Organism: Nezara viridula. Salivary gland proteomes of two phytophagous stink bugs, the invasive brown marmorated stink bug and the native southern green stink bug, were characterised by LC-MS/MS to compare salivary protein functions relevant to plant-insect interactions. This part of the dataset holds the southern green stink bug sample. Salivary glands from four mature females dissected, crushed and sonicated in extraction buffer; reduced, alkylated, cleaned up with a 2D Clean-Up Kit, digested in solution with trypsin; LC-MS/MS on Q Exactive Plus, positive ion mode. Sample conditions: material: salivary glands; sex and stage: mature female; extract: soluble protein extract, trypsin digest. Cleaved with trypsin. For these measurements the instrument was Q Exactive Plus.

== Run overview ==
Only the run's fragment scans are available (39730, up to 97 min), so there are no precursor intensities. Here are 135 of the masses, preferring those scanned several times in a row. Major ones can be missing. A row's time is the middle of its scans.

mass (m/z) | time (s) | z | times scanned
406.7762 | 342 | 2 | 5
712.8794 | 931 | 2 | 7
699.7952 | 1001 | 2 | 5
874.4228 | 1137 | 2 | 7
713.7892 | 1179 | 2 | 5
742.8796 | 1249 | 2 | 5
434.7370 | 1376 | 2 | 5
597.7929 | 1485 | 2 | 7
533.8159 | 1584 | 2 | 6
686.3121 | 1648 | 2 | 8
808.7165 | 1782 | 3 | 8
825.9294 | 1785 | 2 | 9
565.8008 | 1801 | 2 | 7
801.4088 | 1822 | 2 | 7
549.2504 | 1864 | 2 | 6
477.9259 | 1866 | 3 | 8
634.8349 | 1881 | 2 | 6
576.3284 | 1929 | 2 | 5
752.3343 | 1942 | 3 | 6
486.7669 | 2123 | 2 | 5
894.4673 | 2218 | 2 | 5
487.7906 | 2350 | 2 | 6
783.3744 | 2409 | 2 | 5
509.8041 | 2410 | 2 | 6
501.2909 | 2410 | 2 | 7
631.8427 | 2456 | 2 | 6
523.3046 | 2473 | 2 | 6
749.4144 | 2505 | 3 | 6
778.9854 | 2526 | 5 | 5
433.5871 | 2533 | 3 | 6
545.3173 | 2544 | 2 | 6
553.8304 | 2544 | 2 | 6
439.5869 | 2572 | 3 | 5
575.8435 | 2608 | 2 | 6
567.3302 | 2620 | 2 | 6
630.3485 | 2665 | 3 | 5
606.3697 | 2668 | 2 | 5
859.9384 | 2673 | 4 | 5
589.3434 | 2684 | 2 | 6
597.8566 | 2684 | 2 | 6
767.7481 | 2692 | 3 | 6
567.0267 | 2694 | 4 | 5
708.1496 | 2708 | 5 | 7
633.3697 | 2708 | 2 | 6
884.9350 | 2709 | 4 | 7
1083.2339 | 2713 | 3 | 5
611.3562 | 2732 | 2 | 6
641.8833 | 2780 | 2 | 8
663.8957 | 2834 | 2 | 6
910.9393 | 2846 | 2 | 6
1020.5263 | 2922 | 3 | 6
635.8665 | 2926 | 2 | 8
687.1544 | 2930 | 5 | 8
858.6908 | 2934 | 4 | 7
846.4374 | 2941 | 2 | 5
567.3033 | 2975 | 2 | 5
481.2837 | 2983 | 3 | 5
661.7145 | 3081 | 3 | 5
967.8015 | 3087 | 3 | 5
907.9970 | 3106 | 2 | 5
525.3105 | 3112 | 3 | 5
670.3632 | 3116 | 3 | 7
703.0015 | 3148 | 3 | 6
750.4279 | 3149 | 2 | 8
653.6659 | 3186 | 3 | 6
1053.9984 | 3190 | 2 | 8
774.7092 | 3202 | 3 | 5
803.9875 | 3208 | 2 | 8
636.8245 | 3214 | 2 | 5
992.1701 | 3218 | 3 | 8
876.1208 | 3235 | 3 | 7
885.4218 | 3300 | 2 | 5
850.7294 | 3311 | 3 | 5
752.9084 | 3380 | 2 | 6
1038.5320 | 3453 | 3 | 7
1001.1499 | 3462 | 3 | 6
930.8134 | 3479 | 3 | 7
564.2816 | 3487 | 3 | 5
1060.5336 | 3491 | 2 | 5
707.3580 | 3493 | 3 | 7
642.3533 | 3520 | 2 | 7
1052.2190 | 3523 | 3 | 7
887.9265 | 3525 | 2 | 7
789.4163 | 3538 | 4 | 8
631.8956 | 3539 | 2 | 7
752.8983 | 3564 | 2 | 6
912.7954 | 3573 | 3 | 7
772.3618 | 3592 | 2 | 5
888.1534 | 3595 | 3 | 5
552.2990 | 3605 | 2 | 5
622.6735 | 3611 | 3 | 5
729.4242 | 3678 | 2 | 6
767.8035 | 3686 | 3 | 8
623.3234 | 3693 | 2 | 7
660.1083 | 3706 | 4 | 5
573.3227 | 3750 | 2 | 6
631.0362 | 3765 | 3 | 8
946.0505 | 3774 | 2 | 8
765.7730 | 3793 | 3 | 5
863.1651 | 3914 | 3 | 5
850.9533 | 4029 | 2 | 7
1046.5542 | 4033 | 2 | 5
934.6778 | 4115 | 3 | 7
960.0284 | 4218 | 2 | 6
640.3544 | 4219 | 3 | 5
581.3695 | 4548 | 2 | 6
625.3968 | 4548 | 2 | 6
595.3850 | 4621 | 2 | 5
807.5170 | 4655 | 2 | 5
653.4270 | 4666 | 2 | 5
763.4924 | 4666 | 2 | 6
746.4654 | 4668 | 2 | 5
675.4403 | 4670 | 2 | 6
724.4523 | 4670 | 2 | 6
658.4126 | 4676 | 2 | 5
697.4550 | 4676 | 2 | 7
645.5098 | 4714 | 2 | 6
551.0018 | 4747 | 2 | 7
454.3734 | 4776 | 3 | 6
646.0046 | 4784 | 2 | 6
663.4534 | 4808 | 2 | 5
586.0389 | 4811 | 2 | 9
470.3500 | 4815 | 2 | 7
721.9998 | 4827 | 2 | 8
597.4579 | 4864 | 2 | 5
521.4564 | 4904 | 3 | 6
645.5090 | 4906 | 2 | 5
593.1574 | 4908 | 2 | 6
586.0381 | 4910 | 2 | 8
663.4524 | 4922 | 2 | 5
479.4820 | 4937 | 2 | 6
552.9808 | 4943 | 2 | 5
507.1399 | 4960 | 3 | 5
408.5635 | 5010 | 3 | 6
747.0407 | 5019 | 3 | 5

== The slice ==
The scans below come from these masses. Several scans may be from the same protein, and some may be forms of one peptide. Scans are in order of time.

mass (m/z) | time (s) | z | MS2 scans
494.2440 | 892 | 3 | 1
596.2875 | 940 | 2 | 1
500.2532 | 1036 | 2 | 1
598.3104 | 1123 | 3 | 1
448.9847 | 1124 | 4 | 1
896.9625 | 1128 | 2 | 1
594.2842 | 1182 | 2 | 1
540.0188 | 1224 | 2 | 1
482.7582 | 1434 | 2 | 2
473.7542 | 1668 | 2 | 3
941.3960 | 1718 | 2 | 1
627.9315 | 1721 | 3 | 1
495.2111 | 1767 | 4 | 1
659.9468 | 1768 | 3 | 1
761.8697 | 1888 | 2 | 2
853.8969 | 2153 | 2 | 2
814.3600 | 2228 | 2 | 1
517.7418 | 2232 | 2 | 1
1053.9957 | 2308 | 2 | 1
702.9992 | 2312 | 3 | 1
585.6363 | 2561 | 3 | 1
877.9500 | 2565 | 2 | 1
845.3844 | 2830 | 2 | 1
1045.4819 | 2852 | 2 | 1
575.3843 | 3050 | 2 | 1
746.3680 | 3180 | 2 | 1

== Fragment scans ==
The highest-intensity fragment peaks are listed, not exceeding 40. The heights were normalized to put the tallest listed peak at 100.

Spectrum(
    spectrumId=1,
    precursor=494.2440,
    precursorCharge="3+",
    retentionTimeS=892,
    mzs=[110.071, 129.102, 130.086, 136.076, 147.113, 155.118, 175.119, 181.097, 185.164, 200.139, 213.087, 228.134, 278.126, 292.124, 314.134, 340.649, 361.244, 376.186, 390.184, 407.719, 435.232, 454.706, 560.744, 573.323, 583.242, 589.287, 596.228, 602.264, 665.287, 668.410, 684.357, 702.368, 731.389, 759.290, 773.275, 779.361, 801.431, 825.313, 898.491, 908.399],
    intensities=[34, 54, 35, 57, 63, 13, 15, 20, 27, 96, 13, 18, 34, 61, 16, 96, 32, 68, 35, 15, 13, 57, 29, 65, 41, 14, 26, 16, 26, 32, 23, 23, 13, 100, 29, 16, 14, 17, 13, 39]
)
Assignments:
y(1)+	147.113
y(3)+	361.244
y(5)+	573.323
y(6)+	702.368
y(7)+	801.431
y(8)+	898.491
b(4)+	583.242
b(4)++	292.124
b(5)++	340.649
b(6)+	779.361
b(6)++	390.184
b(7)+	908.399
b(7)++	454.706
b(9)++	560.744
y(1)-H2O+	129.102
y(1)-NH3+	130.086
y(6)-H2O+	684.357
b(10)-H2O++	602.264
internal-PD	213.087
internal-PDT	314.134
Imm-H	110.071
Call: HRC[Carbamidomethyl]EPVEPDTLK
Estimated probability: 0.99
From: SUEL-type lectin domain-containing protein (NEZAVI_LOCUS10543, A0A9P0HGU7)

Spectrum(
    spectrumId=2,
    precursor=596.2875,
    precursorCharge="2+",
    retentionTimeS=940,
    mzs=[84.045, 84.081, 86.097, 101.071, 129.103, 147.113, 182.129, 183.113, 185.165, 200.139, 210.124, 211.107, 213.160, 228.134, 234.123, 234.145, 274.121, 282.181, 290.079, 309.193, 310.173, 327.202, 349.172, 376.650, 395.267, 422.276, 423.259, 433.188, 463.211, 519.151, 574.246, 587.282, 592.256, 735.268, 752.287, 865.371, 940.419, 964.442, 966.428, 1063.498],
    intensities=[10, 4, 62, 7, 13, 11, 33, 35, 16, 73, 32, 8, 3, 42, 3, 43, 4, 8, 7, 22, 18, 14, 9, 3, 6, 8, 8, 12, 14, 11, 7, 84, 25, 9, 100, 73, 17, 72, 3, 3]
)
Assignments:
y(1)+	147.113
y(2)+	234.145
y(3)+	349.172
y(4)+	463.211
y(5)+	592.256
y(6)+	752.287
y(6)++	376.650
y(7)+	865.371
y(7)++	433.188
y(8)+	964.442
b(2)+	228.134
b(3)+	327.202
y(1)-H2O+	129.103
y(5)-H2O+	574.246
y(6)-NH3+	735.268
b(2)-H2O+	210.124
b(2)-NH3+	211.107
b(3)-H2O+	309.193
b(3)-NH3+	310.173
b(4)-H2O+	422.276
b(4)-NH3+	423.259
b(8)-H2O+	940.419
a(1)+	101.071
a(2)+	200.139
precursor-H2O++	587.282
internal-VI-CO	185.165
internal-VI	213.160
internal-IC[Carbamidomethyl]	274.121
internal-C[Carbamidomethyl]E	290.079
internal-C[Carbamidomethyl]END	519.151
Imm-E-H2O	84.045
Imm-K-NH3	84.081
Imm-L/I	86.097
Call: QVVIC[Carbamidomethyl]ENDSK
Estimated probability: 0.99
From: SUEL-type lectin domain-containing protein (NEZAVI_LOCUS10543, A0A9P0HGU7)

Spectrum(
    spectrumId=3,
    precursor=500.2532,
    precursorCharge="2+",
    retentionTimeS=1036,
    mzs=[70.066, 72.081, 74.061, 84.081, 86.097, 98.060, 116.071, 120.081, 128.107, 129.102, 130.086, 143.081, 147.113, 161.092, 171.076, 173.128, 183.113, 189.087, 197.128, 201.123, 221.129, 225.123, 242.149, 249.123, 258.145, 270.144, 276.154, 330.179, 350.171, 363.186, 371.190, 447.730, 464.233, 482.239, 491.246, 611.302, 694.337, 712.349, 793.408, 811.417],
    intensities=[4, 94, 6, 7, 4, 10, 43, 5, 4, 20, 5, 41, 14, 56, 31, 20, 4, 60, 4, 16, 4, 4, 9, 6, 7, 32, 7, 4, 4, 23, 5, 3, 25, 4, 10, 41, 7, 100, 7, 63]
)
Assignments:
y(1)+	147.113
y(2)+	276.154
y(3)+	363.186
y(4)+	464.233
y(5)+	611.302
y(6)+	712.349
y(7)+	811.417
b(2)+	189.087
y(1)-H2O+	129.102
y(1)-NH3+	130.086
y(2)-H2O+	258.145
y(6)-H2O+	694.337
y(7)-H2O+	793.408
y(8)-H2O++	447.730
b(2)-H2O+	171.076
b(3)-H2O+	270.144
b(4)-H2O+	371.190
a(2)+	161.092
precursor-H2O++	491.246
internal-TV-CO	173.128
internal-TV-H2O	183.113
internal-TV	201.123
internal-TF-CO	221.129
internal-TF	249.123
internal-TFT	350.171
Imm-V	72.081
Imm-T	74.061
Imm-K-NH3	84.081
Imm-F	120.081
Call: STVTFTSEK
Estimated probability: 0.99
From: SUEL-type lectin domain-containing protein (NEZAVI_LOCUS10543, A0A9P0HGU7)

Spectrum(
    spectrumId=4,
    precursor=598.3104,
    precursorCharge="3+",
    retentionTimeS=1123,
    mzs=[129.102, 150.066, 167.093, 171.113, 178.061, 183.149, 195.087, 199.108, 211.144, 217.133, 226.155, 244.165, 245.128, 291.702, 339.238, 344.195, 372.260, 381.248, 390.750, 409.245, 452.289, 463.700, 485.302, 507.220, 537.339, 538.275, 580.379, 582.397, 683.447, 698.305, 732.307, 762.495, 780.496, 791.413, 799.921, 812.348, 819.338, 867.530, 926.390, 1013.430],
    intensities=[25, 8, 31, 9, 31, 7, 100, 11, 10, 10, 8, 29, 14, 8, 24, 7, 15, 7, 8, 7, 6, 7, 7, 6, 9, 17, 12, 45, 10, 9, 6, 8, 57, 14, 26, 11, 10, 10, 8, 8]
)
Assignments:
y(2)+	244.165
y(3)+	372.260
y(5)+	582.397
y(5)++	291.702
y(6)+	683.447
y(7)+	780.496
y(7)++	390.750
y(8)+	867.530
y(14)++	799.921
b(2)+	195.087
b(5)+	538.275
b(6)+	698.305
b(7)+	812.348
b(8)+	926.390
b(8)++	463.700
b(9)+	1013.430
b(9)++	507.220
y(1)-H2O+	129.102
y(2)-H2O+	226.155
y(14)-NH3++	791.413
a(2)+	167.093
internal-PT-CO	171.113
internal-PI-CO	183.149
internal-PT	199.108
internal-PI	211.144
internal-PF-CO	217.133
internal-PF	245.128
internal-PIK	339.238
internal-PFV	344.195
internal-PTPI	409.245
internal-PTPIK	537.339
Call: GHPFVC[Carbamidomethyl]NNSPTPIKPK
Estimated probability: 0.99
From: SUEL-type lectin domain-containing protein (NEZAVI_LOCUS10543, A0A9P0HGU7)

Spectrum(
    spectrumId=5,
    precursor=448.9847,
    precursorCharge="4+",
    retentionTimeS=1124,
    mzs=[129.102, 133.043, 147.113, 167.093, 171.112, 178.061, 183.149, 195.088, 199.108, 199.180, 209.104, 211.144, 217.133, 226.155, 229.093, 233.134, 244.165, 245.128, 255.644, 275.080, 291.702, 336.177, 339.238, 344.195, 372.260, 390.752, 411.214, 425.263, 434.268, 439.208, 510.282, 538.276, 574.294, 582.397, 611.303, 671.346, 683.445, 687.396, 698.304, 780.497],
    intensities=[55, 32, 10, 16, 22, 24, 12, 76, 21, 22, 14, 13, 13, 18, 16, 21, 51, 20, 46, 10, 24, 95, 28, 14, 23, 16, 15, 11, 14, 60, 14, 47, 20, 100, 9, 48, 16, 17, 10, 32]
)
Same neutral mass as scan 4, at another charge and at about the same time. The peaks in common include that scan's b(6)+, y(2)+, y(3)+, y(5)+, y(5)++, y(6)+, y(7)+ and y(7)++.
Assignments:
y(1)+	147.113
y(2)+	244.165
y(3)+	372.260
y(5)+	582.397
y(5)++	291.702
y(6)+	683.445
y(7)+	780.497
y(7)++	390.752
y(8)++	434.268
b(2)+	195.088
b(4)+	439.208
b(5)+	538.276
b(6)+	698.304
y(1)-H2O+	129.102
y(2)-H2O+	226.155
y(8)-H2O++	425.263
a(2)+	167.093
a(4)+	411.214
a(5)+	510.282
internal-PT-CO	171.112
internal-PI-CO	183.149
internal-PT	199.108
internal-PI	211.144
internal-PF-CO	217.133
internal-NN	229.093
internal-PF	245.128
internal-C[Carbamidomethyl]N	275.080
internal-PIK	339.238
internal-PFV	344.195
Imm-C(cam)	133.043
Call: GHPFVC[Carbamidomethyl]NNSPTPIKPK
Estimated probability: 0.99
From: SUEL-type lectin domain-containing protein (NEZAVI_LOCUS10543, A0A9P0HGU7)

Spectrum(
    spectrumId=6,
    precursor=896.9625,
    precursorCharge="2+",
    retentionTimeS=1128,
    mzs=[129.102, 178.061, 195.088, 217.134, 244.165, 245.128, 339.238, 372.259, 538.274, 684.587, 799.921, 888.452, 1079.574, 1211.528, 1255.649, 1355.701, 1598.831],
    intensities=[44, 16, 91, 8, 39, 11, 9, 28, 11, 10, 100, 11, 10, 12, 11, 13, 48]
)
Same neutral mass as scan 5, in a different charge state and at about the same time. Shared peaks include scan 5's b(2)+, b(5)+, y(2)+ and y(3)+.
Assignments:
y(2)+	244.165
y(3)+	372.259
y(11)+	1255.649
y(14)+	1598.831
y(14)++	799.921
b(2)+	195.088
b(5)+	538.274
b(11)+	1211.528
y(1)-H2O+	129.102
precursor-NH3++	888.452
internal-PF-CO	217.134
internal-PF	245.128
internal-PIK	339.238
Call: GHPFVC[Carbamidomethyl]NNSPTPIKPK
Estimated probability: 0.90
From: SUEL-type lectin domain-containing protein (NEZAVI_LOCUS10543, A0A9P0HGU7)

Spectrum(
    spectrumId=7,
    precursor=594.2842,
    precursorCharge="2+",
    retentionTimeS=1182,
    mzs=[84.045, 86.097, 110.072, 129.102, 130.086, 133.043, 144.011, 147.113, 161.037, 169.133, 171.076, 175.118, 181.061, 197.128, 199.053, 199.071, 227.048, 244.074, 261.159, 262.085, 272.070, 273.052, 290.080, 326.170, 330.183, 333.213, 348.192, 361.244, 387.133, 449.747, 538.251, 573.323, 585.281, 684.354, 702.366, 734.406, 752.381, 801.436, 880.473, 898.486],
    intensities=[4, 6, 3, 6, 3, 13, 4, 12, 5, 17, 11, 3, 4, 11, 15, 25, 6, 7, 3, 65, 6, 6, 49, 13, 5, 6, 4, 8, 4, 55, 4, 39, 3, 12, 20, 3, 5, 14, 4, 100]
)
Relative to scan 1, this peptide measures about 293.16 Da lighter. Recurring here: that scan's y(1)+, y(3)+, y(5)+, y(6)+, y(7)+ and y(8)+. Moved by the same mass: scan 1's b(4)+ to 290.080 (b(2)+ here).
Assignments:
y(1)+	147.113
y(3)+	361.244
y(5)+	573.323
y(6)+	702.366
y(7)+	801.436
y(8)+	898.486
y(8)++	449.747
b(2)+	290.080
b(3)+	387.133
y(1)-H2O+	129.102
y(1)-NH3+	130.086
y(6)-H2O+	684.354
y(8)-H2O+	880.473
b(2)-H2O+	272.070
a(1)+	133.043
a(2)+	262.085
precursor-H2O++	585.281
internal-PV-CO	169.133
internal-PV	197.128
internal-EPV	326.170
internal-PVEPD	538.251
Imm-E-H2O	84.045
Imm-L/I	86.097
Call: C[Carbamidomethyl]EPVEPDTLK
Estimated probability: 0.99
From: SUEL-type lectin domain-containing protein (NEZAVI_LOCUS10543, A0A9P0HGU7)

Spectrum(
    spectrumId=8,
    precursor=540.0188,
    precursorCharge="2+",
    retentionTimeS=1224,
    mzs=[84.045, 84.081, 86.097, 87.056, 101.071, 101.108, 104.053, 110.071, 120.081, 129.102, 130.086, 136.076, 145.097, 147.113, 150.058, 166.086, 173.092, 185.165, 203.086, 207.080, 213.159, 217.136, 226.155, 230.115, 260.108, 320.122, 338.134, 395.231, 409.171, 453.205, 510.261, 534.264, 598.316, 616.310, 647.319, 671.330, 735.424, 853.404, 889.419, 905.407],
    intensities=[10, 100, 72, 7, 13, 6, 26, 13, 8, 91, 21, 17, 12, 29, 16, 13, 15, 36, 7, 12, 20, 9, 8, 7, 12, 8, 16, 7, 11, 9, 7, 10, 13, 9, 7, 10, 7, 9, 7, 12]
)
Assignments: nothing assigned
Call: no peptide assigned

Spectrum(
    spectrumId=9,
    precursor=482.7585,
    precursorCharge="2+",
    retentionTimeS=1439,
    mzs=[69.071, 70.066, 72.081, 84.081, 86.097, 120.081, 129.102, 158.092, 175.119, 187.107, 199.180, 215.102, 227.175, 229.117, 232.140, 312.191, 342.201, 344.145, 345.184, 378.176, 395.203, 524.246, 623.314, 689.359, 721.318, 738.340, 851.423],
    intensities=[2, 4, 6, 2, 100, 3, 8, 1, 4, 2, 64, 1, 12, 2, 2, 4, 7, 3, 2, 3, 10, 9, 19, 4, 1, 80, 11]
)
Assignments:
y(1)+	175.119
y(2)+	232.140
y(3)+	395.203
y(4)+	524.246
y(5)+	623.314
y(6)+	738.340
y(7)+	851.423
b(2)+	227.175
b(3)+	342.201
y(1)-NH3+	158.092
y(3)-NH3+	378.176
y(6)-NH3+	721.318
a(2)+	199.180
internal-DV-CO	187.107
internal-DV	215.102
internal-ID	229.117
internal-DVE	344.145
Imm-V	72.081
Imm-L/I	86.097
Call: IIDVEYGR
Estimated probability: 0.99
From: SUEL-type lectin domain-containing protein (NEZAVI_LOCUS10543, A0A9P0HGU7)

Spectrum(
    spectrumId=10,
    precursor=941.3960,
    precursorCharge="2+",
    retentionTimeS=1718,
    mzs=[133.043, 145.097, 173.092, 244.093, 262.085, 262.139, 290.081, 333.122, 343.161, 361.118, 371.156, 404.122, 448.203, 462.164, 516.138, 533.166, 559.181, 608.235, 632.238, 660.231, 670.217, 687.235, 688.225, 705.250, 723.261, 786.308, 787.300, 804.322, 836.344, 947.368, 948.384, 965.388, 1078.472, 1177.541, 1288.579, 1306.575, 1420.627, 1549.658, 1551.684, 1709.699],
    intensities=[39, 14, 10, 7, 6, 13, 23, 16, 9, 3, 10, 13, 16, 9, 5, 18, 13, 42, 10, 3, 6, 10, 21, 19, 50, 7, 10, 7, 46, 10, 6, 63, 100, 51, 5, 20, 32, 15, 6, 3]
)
Assignments:
y(2)+	262.139
y(4)+	448.203
y(5)+	608.235
y(6)+	723.261
y(7)+	836.344
y(8)+	965.388
y(9)+	1078.472
y(10)+	1177.541
y(11)+	1306.575
y(12)+	1420.627
y(13)+	1549.658
y(14)+	1709.699
b(2)+	173.092
b(3)+	333.122
b(4)+	462.164
b(6)+	705.250
b(7)+	804.322
y(11)-H2O+	1288.579
b(5)-NH3+	559.181
b(6)-H2O+	687.235
b(6)-NH3+	688.225
b(7)-H2O+	786.308
b(7)-NH3+	787.300
a(2)+	145.097
internal-EN	244.093
internal-C[Carbamidomethyl]E-CO	262.085
internal-C[Carbamidomethyl]E	290.081
internal-NEV	343.161
internal-AC[Carbamidomethyl]E	361.118
internal-C[Carbamidomethyl]EN	404.122
internal-C[Carbamidomethyl]ENE	533.166
Imm-C(cam)	133.043
Call: TAC[Carbamidomethyl]ENEVLELDC[Carbamidomethyl]GEDK
Estimated probability: 0.99
From: SUEL-type lectin domain-containing protein (NEZAVI_LOCUS10543, A0A9P0HGU7)

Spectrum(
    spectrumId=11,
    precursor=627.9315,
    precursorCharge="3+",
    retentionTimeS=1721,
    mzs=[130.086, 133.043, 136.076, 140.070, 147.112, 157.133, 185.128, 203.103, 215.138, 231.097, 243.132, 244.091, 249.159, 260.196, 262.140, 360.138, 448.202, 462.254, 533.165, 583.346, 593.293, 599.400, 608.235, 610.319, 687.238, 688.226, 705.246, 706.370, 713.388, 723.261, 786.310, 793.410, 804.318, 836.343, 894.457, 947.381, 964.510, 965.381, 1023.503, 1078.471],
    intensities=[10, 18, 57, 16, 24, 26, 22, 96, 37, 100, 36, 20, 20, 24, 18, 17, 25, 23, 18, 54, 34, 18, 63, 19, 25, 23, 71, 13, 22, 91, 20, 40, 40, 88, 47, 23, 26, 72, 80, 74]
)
The same neutral mass as scan 10, at another charge and at about the same time. Recurring here: scan 10's b(7)+, y(2)+, y(4)+, y(5)+, y(6)+, y(7)+, y(8)+ and y(9)+.
Assignments:
y(1)+	147.112
y(2)+	262.140
y(4)+	448.202
y(5)+	608.235
y(6)+	723.261
y(7)+	836.343
y(8)+	965.381
y(9)+	1078.471
b(6)+	705.246
b(7)+	804.318
y(1)-NH3+	130.086
y(8)-H2O+	947.381
b(6)-H2O+	687.238
b(6)-NH3+	688.226
b(7)-H2O+	786.310
internal-LE-CO	215.138
internal-LE	243.132
internal-EN	244.091
internal-C[Carbamidomethyl]ENE	533.165
Imm-C(cam)	133.043
Call: TAC[Carbamidomethyl]ENEVLELDC[Carbamidomethyl]GEDK
Estimated probability: 0.99
From: SUEL-type lectin domain-containing protein (NEZAVI_LOCUS10543, A0A9P0HGU7)

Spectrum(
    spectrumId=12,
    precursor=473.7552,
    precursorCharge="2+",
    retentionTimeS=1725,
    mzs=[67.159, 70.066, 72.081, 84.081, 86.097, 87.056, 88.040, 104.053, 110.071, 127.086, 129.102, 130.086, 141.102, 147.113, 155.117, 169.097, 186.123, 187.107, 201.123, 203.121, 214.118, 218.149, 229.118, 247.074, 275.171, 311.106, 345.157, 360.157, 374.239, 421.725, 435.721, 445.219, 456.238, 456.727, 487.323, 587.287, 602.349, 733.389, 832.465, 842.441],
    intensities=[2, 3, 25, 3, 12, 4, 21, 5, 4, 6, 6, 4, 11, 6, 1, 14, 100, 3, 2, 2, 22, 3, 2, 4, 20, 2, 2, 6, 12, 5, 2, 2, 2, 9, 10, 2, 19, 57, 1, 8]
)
Assignments:
y(1)+	147.113
y(2)+	218.149
y(3)+	275.171
y(4)+	374.239
y(5)+	487.323
y(6)+	602.349
y(7)+	733.389
y(8)+	832.465
b(2)+	214.118
b(3)+	345.157
y(1)-H2O+	129.102
y(1)-NH3+	130.086
y(2)-NH3+	201.123
a(1)+	87.056
a(2)+	186.123
internal-DI	229.118
internal-MD	247.074
internal-MDI	360.157
Imm-V	72.081
Imm-K-NH3	84.081
Imm-L/I	86.097
Imm-D	88.040
Imm-M	104.053
Call: NVMDIVGAK
Estimated probability: 0.99
From: SUEL-type lectin domain-containing protein (NEZAVI_LOCUS10543, A0A9P0HGU7)

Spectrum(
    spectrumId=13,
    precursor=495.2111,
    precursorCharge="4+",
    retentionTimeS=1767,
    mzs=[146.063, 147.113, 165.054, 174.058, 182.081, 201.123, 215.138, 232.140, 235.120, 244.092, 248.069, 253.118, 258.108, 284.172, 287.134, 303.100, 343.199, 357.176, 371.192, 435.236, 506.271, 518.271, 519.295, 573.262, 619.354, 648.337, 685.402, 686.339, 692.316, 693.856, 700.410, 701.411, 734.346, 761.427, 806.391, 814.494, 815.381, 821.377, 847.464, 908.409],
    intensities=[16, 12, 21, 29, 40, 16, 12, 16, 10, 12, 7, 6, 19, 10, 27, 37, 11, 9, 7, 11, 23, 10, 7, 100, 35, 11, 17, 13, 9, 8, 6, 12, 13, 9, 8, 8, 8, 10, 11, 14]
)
Assignments:
y(1)+	147.113
y(2)+	284.172
y(4)+	518.271
y(6)+	734.346
y(7)+	821.377
y(8)+	908.409
b(5)+	692.316
Call: YPHFFMSC[Carbamidomethyl]SSSEAYHK
Estimated probability: 0.90
From: SUEL-type lectin domain-containing protein (NEZAVI_LOCUS10543, A0A9P0HGU7)

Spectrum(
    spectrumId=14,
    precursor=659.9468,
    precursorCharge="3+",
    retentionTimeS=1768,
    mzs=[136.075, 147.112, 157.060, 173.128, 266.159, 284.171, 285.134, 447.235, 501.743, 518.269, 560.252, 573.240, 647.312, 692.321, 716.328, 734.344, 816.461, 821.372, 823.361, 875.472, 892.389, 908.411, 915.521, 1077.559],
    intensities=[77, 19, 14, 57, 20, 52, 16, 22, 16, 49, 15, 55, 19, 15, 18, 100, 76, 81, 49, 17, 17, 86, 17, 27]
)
The same neutral mass as scan 13, in a different charge state and at about the same time. The peaks in common include that scan's b(5)+, y(1)+, y(2)+, y(4)+, y(6)+, y(7)+ and y(8)+.
Assignments:
y(1)+	147.112
y(2)+	284.171
y(3)+	447.235
y(4)+	518.269
y(5)+	647.312
y(6)+	734.344
y(7)+	821.372
y(8)+	908.411
y(14)+++	573.240
b(5)+	692.321
b(6)+	823.361
y(2)-H2O+	266.159
y(6)-H2O+	716.328
b(7)-H2O+	892.389
internal-HF	285.134
Imm-Y	136.075
Call: YPHFFMSC[Carbamidomethyl]SSSEAYHK
Estimated probability: 0.99
From: SUEL-type lectin domain-containing protein (NEZAVI_LOCUS10543, A0A9P0HGU7)

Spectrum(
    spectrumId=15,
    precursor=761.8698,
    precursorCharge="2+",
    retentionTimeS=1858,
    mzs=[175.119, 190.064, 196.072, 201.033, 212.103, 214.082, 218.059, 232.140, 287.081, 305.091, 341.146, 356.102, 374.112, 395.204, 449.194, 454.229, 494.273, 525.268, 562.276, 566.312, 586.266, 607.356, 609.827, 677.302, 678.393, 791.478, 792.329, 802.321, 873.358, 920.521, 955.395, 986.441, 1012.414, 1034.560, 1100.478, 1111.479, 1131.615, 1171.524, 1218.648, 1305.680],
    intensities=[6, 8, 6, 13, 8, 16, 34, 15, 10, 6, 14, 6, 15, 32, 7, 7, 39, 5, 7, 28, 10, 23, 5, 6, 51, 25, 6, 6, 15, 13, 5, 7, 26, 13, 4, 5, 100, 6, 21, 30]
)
Assignments:
y(1)+	175.119
y(2)+	232.140
y(3)+	395.204
y(4)+	494.273
y(5)+	607.356
y(6)+	678.393
y(7)+	791.478
y(8)+	920.521
y(9)+	1034.560
y(10)+	1131.615
y(10)++	566.312
y(11)+	1218.648
y(11)++	609.827
y(12)+	1305.680
b(2)+	218.059
b(3)+	305.091
b(3)-H2O+	287.081
b(4)-H2O+	374.112
a(2)+	190.064
internal-PN	212.103
internal-PNE	341.146
internal-PNEI	454.229
internal-PNEIA	525.268
Call: GC[Carbamidomethyl]SSPNEIAIVYGR
Estimated probability: 0.99
From: SUEL-type lectin domain-containing protein (NEZAVI_LOCUS10543, A0A9P0HGU7)
Probably co-isolated: REEEEEALNAVGYDDIGGC[Carbamidomethyl]R (3+, m/z 761.34): y(4)+ 449.194, y(5)+ 562.276, y(6)+ 677.302, y(7)+ 792.329, b(6)+ 802.321, b(7)+ 873.358, y(8)+ 955.395, b(8)+ 986.441, y(9)+ 1012.414, y(10)+ 1111.479, b(10)+ 1171.524

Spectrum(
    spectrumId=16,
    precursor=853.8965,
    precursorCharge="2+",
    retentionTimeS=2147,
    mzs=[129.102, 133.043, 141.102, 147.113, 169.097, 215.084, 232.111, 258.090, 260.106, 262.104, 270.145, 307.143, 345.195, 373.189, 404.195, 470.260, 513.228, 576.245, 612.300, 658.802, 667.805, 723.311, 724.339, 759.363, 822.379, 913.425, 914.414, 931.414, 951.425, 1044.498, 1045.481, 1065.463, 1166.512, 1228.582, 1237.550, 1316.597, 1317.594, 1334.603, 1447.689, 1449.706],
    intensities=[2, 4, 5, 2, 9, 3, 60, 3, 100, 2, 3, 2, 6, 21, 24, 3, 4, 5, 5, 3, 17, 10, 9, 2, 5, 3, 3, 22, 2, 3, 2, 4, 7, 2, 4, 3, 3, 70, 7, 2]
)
Assignments:
y(1)+	147.113
y(2)+	307.143
y(3)+	404.195
y(5)+	576.245
y(6)+	723.311
y(7)+	822.379
y(8)+	951.425
y(9)+	1065.463
y(10)+	1166.512
y(11)+	1237.550
y(12)+	1334.603
y(12)++	667.805
y(13)+	1447.689
b(2)+	260.106
b(3)+	373.189
y(1)-H2O+	129.102
y(12)-H2O+	1316.597
y(12)-H2O++	658.802
a(1)+	133.043
a(2)+	232.111
a(3)+	345.195
internal-PA-CO	141.102
internal-PA	169.097
internal-PC[Carbamidomethyl]	258.090
internal-PAT	270.145
internal-PATNE	513.228
internal-PATNEV	612.300
y(12)-H2O+ M+1	1317.594
Call: C[Carbamidomethyl]VIPATNEVFGDPC[Carbamidomethyl]K
Estimated probability: 0.99
From: SUEL-type lectin domain-containing protein (NEZAVI_LOCUS10543, A0A9P0HGU7)

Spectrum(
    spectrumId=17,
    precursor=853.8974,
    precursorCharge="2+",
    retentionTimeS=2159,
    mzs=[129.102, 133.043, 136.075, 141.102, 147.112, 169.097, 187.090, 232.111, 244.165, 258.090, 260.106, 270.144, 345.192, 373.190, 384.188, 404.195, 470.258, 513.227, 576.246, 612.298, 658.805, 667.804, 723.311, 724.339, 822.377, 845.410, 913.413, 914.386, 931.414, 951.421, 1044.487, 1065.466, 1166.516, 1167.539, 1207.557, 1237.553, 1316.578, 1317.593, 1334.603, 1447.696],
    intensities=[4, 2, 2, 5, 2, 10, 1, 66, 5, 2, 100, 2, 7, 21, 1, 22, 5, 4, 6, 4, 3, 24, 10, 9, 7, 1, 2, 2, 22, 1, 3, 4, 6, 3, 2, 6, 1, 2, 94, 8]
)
The same precursor as scan 16 and at about the same time. Recurring here: that scan's y(7)+, y(8)+, y(9)+, y(10)+, y(11)+, y(12)+, y(12)++ and y(13)+.
Assignments:
y(1)+	147.112
y(3)+	404.195
y(5)+	576.246
y(6)+	723.311
y(7)+	822.377
y(8)+	951.421
y(9)+	1065.466
y(10)+	1166.516
y(11)+	1237.553
y(12)+	1334.603
y(12)++	667.804
y(13)+	1447.696
y(13)++	724.339
b(2)+	260.106
b(3)+	373.190
y(1)-H2O+	129.102
y(12)-H2O++	658.805
a(1)+	133.043
a(2)+	232.111
a(3)+	345.192
internal-PA-CO	141.102
internal-PA	169.097
internal-PC[Carbamidomethyl]	258.090
internal-PAT	270.144
internal-PATN	384.188
internal-PATNE	513.227
internal-PATNEV	612.298
Call: C[Carbamidomethyl]VIPATNEVFGDPC[Carbamidomethyl]K
Estimated probability: 0.98
From: SUEL-type lectin domain-containing protein (NEZAVI_LOCUS10543, A0A9P0HGU7)

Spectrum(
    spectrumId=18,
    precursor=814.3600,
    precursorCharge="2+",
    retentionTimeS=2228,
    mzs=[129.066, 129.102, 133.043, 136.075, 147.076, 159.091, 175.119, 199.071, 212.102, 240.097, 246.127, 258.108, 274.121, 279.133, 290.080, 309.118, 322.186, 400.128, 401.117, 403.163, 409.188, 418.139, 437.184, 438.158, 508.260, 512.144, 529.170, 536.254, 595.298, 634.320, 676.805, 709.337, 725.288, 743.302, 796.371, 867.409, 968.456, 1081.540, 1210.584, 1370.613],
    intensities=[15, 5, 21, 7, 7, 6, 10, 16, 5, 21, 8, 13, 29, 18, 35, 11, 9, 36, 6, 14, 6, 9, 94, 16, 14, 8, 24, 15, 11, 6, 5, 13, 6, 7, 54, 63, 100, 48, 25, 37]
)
Assignments:
y(1)+	175.119
y(2)+	322.186
y(3)+	508.260
y(4)+	595.298
y(5)+	709.337
y(6)+	796.371
y(7)+	867.409
y(8)+	968.456
y(9)+	1081.540
y(10)+	1210.584
y(11)+	1370.613
b(2)+	258.108
b(3)+	418.139
y(11)-H2O++	676.805
b(2)-H2O+	240.097
b(3)-H2O+	400.128
b(4)-H2O+	529.170
b(6)-H2O+	743.302
internal-C[Carbamidomethyl]E	290.080
internal-C[Carbamidomethyl]EL	403.163
Imm-C(cam)	133.043
Imm-W	159.091
Call: EQC[Carbamidomethyl]ELTASNSWFR
Estimated probability: 0.99
From: SUEL-type lectin domain-containing protein (NEZAVI_LOCUS10543, A0A9P0HGU7)

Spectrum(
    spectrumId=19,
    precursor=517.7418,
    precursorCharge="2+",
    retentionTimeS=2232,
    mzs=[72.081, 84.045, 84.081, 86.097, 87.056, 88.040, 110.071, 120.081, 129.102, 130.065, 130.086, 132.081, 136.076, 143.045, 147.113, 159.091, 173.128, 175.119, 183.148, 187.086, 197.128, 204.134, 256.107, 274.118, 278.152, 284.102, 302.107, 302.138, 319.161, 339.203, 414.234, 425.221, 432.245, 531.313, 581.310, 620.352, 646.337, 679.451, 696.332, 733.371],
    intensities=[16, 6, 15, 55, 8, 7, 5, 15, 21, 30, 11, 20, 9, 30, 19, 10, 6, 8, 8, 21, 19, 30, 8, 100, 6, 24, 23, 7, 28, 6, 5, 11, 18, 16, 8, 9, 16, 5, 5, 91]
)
Assignments:
y(1)+	147.113
y(2)+	204.134
y(3)+	319.161
y(4)+	432.245
y(5)+	531.313
y(6)+	646.337
y(7)+	733.371
y(1)-H2O+	129.102
y(1)-NH3+	130.086
y(4)-H2O+	414.234
b(2)-H2O+	284.102
a(1)+	88.040
a(2)+	274.118
Imm-V	72.081
Imm-K-NH3	84.081
Imm-L/I	86.097
Imm-W	159.091
Call: DWSDVLDGK
Estimated probability: 0.99
From: SUEL-type lectin domain-containing protein (NEZAVI_LOCUS10543, A0A9P0HGU7)

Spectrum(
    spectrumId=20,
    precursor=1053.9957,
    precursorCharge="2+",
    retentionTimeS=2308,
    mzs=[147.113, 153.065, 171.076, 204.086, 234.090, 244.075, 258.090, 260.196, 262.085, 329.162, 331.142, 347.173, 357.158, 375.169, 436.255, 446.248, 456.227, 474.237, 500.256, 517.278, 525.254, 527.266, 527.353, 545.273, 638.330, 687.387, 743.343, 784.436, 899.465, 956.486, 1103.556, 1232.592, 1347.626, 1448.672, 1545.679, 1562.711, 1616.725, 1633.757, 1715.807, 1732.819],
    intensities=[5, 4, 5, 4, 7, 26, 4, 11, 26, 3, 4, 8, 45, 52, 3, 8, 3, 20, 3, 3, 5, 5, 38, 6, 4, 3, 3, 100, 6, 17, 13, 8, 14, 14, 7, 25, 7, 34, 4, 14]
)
Assignments:
y(1)+	147.113
y(2)+	260.196
y(5)+	527.353
y(6)+	687.387
y(7)+	784.436
y(8)+	899.465
y(9)+	956.486
y(10)+	1103.556
y(11)+	1232.592
y(12)+	1347.626
y(13)+	1448.672
y(14)+	1562.711
y(15)+	1633.757
y(16)+	1732.819
b(2)+	262.085
b(3)+	375.169
b(4)+	474.237
b(5)+	545.273
y(14)-NH3+	1545.679
y(15)-NH3+	1616.725
y(16)-NH3+	1715.807
b(2)-H2O+	244.075
b(3)-H2O+	357.158
b(4)-H2O+	456.227
b(5)-H2O+	527.266
b(7)-NH3+	743.343
a(2)+	234.090
a(3)+	347.173
a(5)+	517.278
internal-PC[Carbamidomethyl]	258.090
internal-PC[Carbamidomethyl]PGII	638.330
Call: C[Carbamidomethyl]TIVANTDEFGDPC[Carbamidomethyl]PGIIK
Estimated probability: 0.99
From: SUEL-type lectin domain-containing protein (NEZAVI_LOCUS10543, A0A9P0HGU7)

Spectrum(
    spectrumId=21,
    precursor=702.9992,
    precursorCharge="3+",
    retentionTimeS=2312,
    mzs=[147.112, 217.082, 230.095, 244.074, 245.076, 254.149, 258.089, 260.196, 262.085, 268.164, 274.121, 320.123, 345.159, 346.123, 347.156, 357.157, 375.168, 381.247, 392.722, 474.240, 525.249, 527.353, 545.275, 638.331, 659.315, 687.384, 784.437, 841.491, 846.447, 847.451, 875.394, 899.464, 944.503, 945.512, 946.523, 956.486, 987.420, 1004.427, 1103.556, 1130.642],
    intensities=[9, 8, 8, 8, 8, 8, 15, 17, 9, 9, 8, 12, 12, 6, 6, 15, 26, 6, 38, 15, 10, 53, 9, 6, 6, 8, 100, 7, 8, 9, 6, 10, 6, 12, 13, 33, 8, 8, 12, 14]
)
The same neutral mass as scan 20, in a different charge state and at about the same time. Recurring here: that scan's y(1)+, y(2)+, y(5)+, y(6)+, y(7)+, y(8)+, y(9)+ and y(10)+.
Assignments:
y(1)+	147.112
y(2)+	260.196
y(5)+	527.353
y(6)+	687.384
y(7)+	784.437
y(7)++	392.722
y(8)+	899.464
y(9)+	956.486
y(10)+	1103.556
b(2)+	262.085
b(3)+	375.168
b(4)+	474.240
b(5)+	545.275
b(6)+	659.315
b(8)+	875.394
b(9)+	1004.427
b(2)-H2O+	244.074
b(3)-H2O+	357.157
internal-TD	217.082
internal-PC[Carbamidomethyl]-CO	230.095
internal-DE	245.076
internal-PC[Carbamidomethyl]	258.089
internal-PGI	268.164
internal-FGD	320.123
internal-TDE	346.123
internal-PGII	381.247
internal-PC[Carbamidomethyl]PGI	525.249
internal-PC[Carbamidomethyl]PGII	638.331
Call: C[Carbamidomethyl]TIVANTDEFGDPC[Carbamidomethyl]PGIIK
Estimated probability: 0.99
From: SUEL-type lectin domain-containing protein (NEZAVI_LOCUS10543, A0A9P0HGU7)

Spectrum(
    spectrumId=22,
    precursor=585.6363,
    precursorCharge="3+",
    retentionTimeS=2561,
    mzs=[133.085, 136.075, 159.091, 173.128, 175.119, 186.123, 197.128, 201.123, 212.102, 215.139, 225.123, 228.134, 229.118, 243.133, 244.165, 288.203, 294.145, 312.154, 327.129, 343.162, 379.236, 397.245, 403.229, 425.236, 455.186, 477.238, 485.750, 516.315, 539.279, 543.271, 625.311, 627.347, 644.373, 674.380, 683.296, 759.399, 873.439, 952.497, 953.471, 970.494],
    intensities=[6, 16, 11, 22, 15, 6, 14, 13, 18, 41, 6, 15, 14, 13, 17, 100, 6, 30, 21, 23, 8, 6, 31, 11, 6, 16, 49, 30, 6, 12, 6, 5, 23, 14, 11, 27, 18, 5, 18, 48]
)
Assignments:
y(1)+	175.119
y(2)+	288.203
y(3)+	403.229
y(4)+	516.315
y(5)+	644.373
y(6)+	759.399
y(7)+	873.439
y(8)+	970.494
y(8)++	485.750
b(2)+	243.133
y(5)-NH3+	627.347
y(8)-NH3+	953.471
y(8)-NH3++	477.238
b(2)-H2O+	225.123
b(3)-H2O+	312.154
b(4)-H2O+	425.236
b(6)-H2O+	539.279
a(2)+	215.139
internal-LS-CO	173.128
internal-LS	201.123
internal-PN	212.102
internal-IGG	228.134
internal-LD	229.118
internal-DPN	327.129
internal-GGLD	343.162
internal-PNDQ	455.186
internal-PNDQLD	683.296
Call: ELSIGGLDPNDQLDIR
Estimated probability: 0.99
From: SUEL-type lectin domain-containing protein (NEZAVI_LOCUS10543, A0A9P0HGU7)

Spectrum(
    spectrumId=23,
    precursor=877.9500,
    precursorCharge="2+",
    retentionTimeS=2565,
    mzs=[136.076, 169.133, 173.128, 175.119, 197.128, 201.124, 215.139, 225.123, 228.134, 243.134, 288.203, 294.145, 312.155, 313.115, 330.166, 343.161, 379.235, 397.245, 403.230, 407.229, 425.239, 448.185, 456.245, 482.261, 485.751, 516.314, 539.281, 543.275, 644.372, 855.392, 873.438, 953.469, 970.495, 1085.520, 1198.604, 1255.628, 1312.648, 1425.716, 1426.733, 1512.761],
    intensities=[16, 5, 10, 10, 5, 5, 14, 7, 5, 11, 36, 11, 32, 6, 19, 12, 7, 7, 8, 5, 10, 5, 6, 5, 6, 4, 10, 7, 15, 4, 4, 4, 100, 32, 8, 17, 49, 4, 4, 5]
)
The same neutral mass as scan 22, at another charge and at about the same time. The peaks in common include scan 22's y(1)+, y(2)+, y(3)+, y(4)+, y(5)+, y(7)+, y(8)+ and y(8)++.
Assignments:
y(1)+	175.119
y(2)+	288.203
y(3)+	403.230
y(4)+	516.314
y(5)+	644.372
y(7)+	873.438
y(8)+	970.495
y(8)++	485.751
y(9)+	1085.520
y(10)+	1198.604
y(11)+	1255.628
y(12)+	1312.648
y(14)+	1512.761
b(2)+	243.134
b(3)+	330.166
y(8)-NH3+	953.469
b(2)-H2O+	225.123
b(3)-H2O+	312.155
b(4)-H2O+	425.239
b(5)-H2O+	482.261
b(6)-H2O+	539.281
a(2)+	215.139
internal-LS-CO	173.128
internal-LS	201.124
internal-IGG	228.134
internal-GGLD	343.161
Call: ELSIGGLDPNDQLDIR
Estimated probability: 0.99
From: SUEL-type lectin domain-containing protein (NEZAVI_LOCUS10543, A0A9P0HGU7)

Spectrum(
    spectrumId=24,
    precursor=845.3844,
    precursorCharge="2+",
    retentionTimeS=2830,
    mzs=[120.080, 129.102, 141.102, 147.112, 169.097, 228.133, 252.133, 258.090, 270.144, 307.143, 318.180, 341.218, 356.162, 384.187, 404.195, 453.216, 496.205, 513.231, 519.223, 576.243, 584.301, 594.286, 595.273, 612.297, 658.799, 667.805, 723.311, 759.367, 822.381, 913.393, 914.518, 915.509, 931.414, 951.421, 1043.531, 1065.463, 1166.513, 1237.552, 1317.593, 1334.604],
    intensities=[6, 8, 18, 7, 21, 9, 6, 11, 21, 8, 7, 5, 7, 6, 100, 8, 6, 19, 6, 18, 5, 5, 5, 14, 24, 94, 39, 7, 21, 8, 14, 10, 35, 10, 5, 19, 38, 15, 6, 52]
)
Compared with scan 16, the neutral mass is about 17.02 Da lighter. Recurring here: scan 16's y(6)+, y(7)+, y(8)+, y(9)+, y(10)+, y(11)+, y(12)+ and y(12)++. Moved by the same mass: that scan's b(3)+ to 356.162.
Assignments:
y(1)+	147.112
y(2)+	307.143
y(3)+	404.195
y(4)+	519.223
y(5)+	576.243
y(6)+	723.311
y(7)+	822.381
y(8)+	951.421
y(9)+	1065.463
y(10)+	1166.513
y(11)+	1237.552
y(12)+	1334.604
y(12)++	667.805
b(3)+	356.162
b(4)+	453.216
y(1)-H2O+	129.102
y(12)-H2O++	658.799
internal-PA-CO	141.102
internal-PA	169.097
internal-PAT-H2O	252.133
internal-PC[Carbamidomethyl]	258.090
internal-PAT	270.144
internal-PATN	384.187
internal-PATNE	513.231
internal-PATNEV	612.297
Imm-F	120.080
Call: C[Pyro-carbamidomethyl]VIPATNEVFGDPC[Carbamidomethyl]K
Estimated probability: 0.70
From: SUEL-type lectin domain-containing protein (NEZAVI_LOCUS10543, A0A9P0HGU7), if the peptide is right

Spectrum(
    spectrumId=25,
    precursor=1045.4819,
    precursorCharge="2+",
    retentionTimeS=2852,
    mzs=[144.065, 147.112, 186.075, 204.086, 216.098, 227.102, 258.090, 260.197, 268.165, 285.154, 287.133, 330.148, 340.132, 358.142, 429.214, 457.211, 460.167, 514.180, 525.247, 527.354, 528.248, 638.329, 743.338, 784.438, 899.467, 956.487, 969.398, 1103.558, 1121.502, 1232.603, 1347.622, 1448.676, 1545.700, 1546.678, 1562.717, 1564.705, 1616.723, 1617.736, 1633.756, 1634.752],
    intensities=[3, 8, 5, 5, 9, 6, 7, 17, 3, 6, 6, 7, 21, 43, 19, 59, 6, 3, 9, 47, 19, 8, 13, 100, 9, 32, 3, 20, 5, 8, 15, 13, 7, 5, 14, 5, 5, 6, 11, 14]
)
Relative to scan 21, the neutral mass is about 17.03 Da lighter. The peaks in common include scan 21's y(1)+, y(2)+, y(5)+, y(7)+, y(8)+, y(9)+ and y(10)+. Shifted by that mass: that scan's b(3)+ to 358.142, b(4)+ to 457.211, b(5)+ to 528.248.
Assignments:
y(1)+	147.112
y(2)+	260.197
y(5)+	527.354
y(7)+	784.438
y(8)+	899.467
y(9)+	956.487
y(10)+	1103.558
y(11)+	1232.603
y(12)+	1347.622
y(13)+	1448.676
y(14)+	1562.717
y(15)+	1633.756
b(3)+	358.142
b(4)+	457.211
b(5)+	528.248
b(7)+	743.338
y(14)-NH3+	1545.700
y(15)-NH3+	1616.723
b(3)-H2O+	340.132
b(9)-H2O+	969.398
a(3)+	330.148
a(4)+	429.214
internal-NT	216.098
internal-PC[Carbamidomethyl]	258.090
internal-PGI	268.165
internal-VAN	285.154
internal-ANT	287.133
internal-NTDE	460.167
internal-PC[Carbamidomethyl]PGI	525.247
internal-PC[Carbamidomethyl]PGII	638.329
y(15)-NH3+ M+1	1617.736
y(15)+ M+1	1634.752
Call: C[Pyro-carbamidomethyl]TIVANTDEFGDPC[Carbamidomethyl]PGIIK
Estimated probability: 0.70
From: SUEL-type lectin domain-containing protein (NEZAVI_LOCUS10543, A0A9P0HGU7), if the peptide is right

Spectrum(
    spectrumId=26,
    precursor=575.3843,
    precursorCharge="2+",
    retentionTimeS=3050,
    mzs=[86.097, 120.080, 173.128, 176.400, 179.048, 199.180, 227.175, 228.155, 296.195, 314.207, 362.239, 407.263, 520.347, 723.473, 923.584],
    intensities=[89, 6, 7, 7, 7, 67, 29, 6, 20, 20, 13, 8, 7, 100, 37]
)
Assignments:
y(7)+	723.473
y(7)++	362.239
y(9)+	923.584
b(2)+	227.175
b(3)+	314.207
b(3)-H2O+	296.195
a(2)+	199.180
internal-PPIV	407.263
internal-PPIVL	520.347
Imm-L/I	86.097
Call: LLSLPPIVLGK
Estimated probability: 0.90
From: Uncharacterized protein (NEZAVI_LOCUS15965, A0A9P0HVA8)

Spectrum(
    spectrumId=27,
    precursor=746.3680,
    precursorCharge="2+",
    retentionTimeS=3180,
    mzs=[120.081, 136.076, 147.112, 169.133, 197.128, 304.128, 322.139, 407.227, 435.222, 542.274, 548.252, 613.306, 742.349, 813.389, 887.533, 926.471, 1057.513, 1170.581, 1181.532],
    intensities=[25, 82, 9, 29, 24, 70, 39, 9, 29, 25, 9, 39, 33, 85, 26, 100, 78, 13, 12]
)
Assignments:
y(4)+	542.274
y(5)+	613.306
y(6)+	742.349
y(7)+	813.389
y(8)+	926.471
y(9)+	1057.513
b(3)+	322.139
b(4)+	435.222
b(3)-H2O+	304.128
b(5)-H2O+	548.252
a(4)+	407.227
Imm-F	120.081
Imm-Y	136.076
Call: GTYLMIAEAFYGR
Estimated probability: 0.99
From: SUEL-type lectin domain-containing protein (NEZAVI_LOCUS10543, A0A9P0HGU7)

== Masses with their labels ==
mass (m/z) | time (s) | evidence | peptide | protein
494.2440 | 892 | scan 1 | HRC[Carbamidomethyl]EPVEPDTLK | SUEL-type lectin domain-containing protein (A0A9P0HGU7)
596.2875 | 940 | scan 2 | QVVIC[Carbamidomethyl]ENDSK | SUEL-type lectin domain-containing protein (A0A9P0HGU7)
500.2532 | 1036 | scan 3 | STVTFTSEK | SUEL-type lectin domain-containing protein (A0A9P0HGU7)
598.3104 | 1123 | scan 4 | GHPFVC[Carbamidomethyl]NNSPTPIKPK | SUEL-type lectin domain-containing protein (A0A9P0HGU7)
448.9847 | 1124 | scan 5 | GHPFVC[Carbamidomethyl]NNSPTPIKPK | SUEL-type lectin domain-containing protein (A0A9P0HGU7)
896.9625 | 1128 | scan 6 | GHPFVC[Carbamidomethyl]NNSPTPIKPK | SUEL-type lectin domain-containing protein (A0A9P0HGU7)
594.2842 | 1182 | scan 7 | C[Carbamidomethyl]EPVEPDTLK | SUEL-type lectin domain-containing protein (A0A9P0HGU7)
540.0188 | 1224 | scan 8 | no label | -
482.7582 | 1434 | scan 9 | IIDVEYGR | SUEL-type lectin domain-containing protein (A0A9P0HGU7)
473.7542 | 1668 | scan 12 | NVMDIVGAK | SUEL-type lectin domain-containing protein (A0A9P0HGU7)
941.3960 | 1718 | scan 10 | TAC[Carbamidomethyl]ENEVLELDC[Carbamidomethyl]GEDK | SUEL-type lectin domain-containing protein (A0A9P0HGU7)
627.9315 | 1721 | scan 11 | TAC[Carbamidomethyl]ENEVLELDC[Carbamidomethyl]GEDK | SUEL-type lectin domain-containing protein (A0A9P0HGU7)
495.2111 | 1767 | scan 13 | YPHFFMSC[Carbamidomethyl]SSSEAYHK | SUEL-type lectin domain-containing protein (A0A9P0HGU7)
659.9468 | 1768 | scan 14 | YPHFFMSC[Carbamidomethyl]SSSEAYHK | SUEL-type lectin domain-containing protein (A0A9P0HGU7)
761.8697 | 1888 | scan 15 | GC[Carbamidomethyl]SSPNEIAIVYGR | SUEL-type lectin domain-containing protein (A0A9P0HGU7)
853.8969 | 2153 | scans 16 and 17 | C[Carbamidomethyl]VIPATNEVFGDPC[Carbamidomethyl]K | SUEL-type lectin domain-containing protein (A0A9P0HGU7)
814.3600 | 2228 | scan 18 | EQC[Carbamidomethyl]ELTASNSWFR | SUEL-type lectin domain-containing protein (A0A9P0HGU7)
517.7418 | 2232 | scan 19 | DWSDVLDGK | SUEL-type lectin domain-containing protein (A0A9P0HGU7)
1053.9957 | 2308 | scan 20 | C[Carbamidomethyl]TIVANTDEFGDPC[Carbamidomethyl]PGIIK | SUEL-type lectin domain-containing protein (A0A9P0HGU7)
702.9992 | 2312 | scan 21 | C[Carbamidomethyl]TIVANTDEFGDPC[Carbamidomethyl]PGIIK | SUEL-type lectin domain-containing protein (A0A9P0HGU7)
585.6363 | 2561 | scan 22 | ELSIGGLDPNDQLDIR | SUEL-type lectin domain-containing protein (A0A9P0HGU7)
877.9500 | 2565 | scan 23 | ELSIGGLDPNDQLDIR | SUEL-type lectin domain-containing protein (A0A9P0HGU7)
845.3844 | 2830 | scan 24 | C[Pyro-carbamidomethyl]VIPATNEVFGDPC[Carbamidomethyl]K (uncertain) | SUEL-type lectin domain-containing protein (A0A9P0HGU7), if the peptide is right
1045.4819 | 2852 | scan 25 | C[Pyro-carbamidomethyl]TIVANTDEFGDPC[Carbamidomethyl]PGIIK (uncertain) | SUEL-type lectin domain-containing protein (A0A9P0HGU7), if the peptide is right
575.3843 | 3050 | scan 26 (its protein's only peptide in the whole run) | LLSLPPIVLGK | Uncharacterized protein (A0A9P0HVA8) (rests on one peptide)
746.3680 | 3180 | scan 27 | GTYLMIAEAFYGR | SUEL-type lectin domain-containing protein (A0A9P0HGU7)

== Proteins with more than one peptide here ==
- Scans 1, 2, 3, 4, 5, 6, 7, 9, 10, 11, 12, 13, 14, 15, 16, 17, 18, 19, 20, 21, 22, 23 and 27: 16 peptides of SUEL-type lectin domain-containing protein (NEZAVI_LOCUS10543, A0A9P0HGU7). These scans cover residues 67-82, 86-93, 102-117, 128-146, 152-173, 180-192, 212-220, 225-237, 289-318, 325-339, 372-380, 400-408 and 415-430 of its 451 residues. Scans 24 and 25 may belong here too.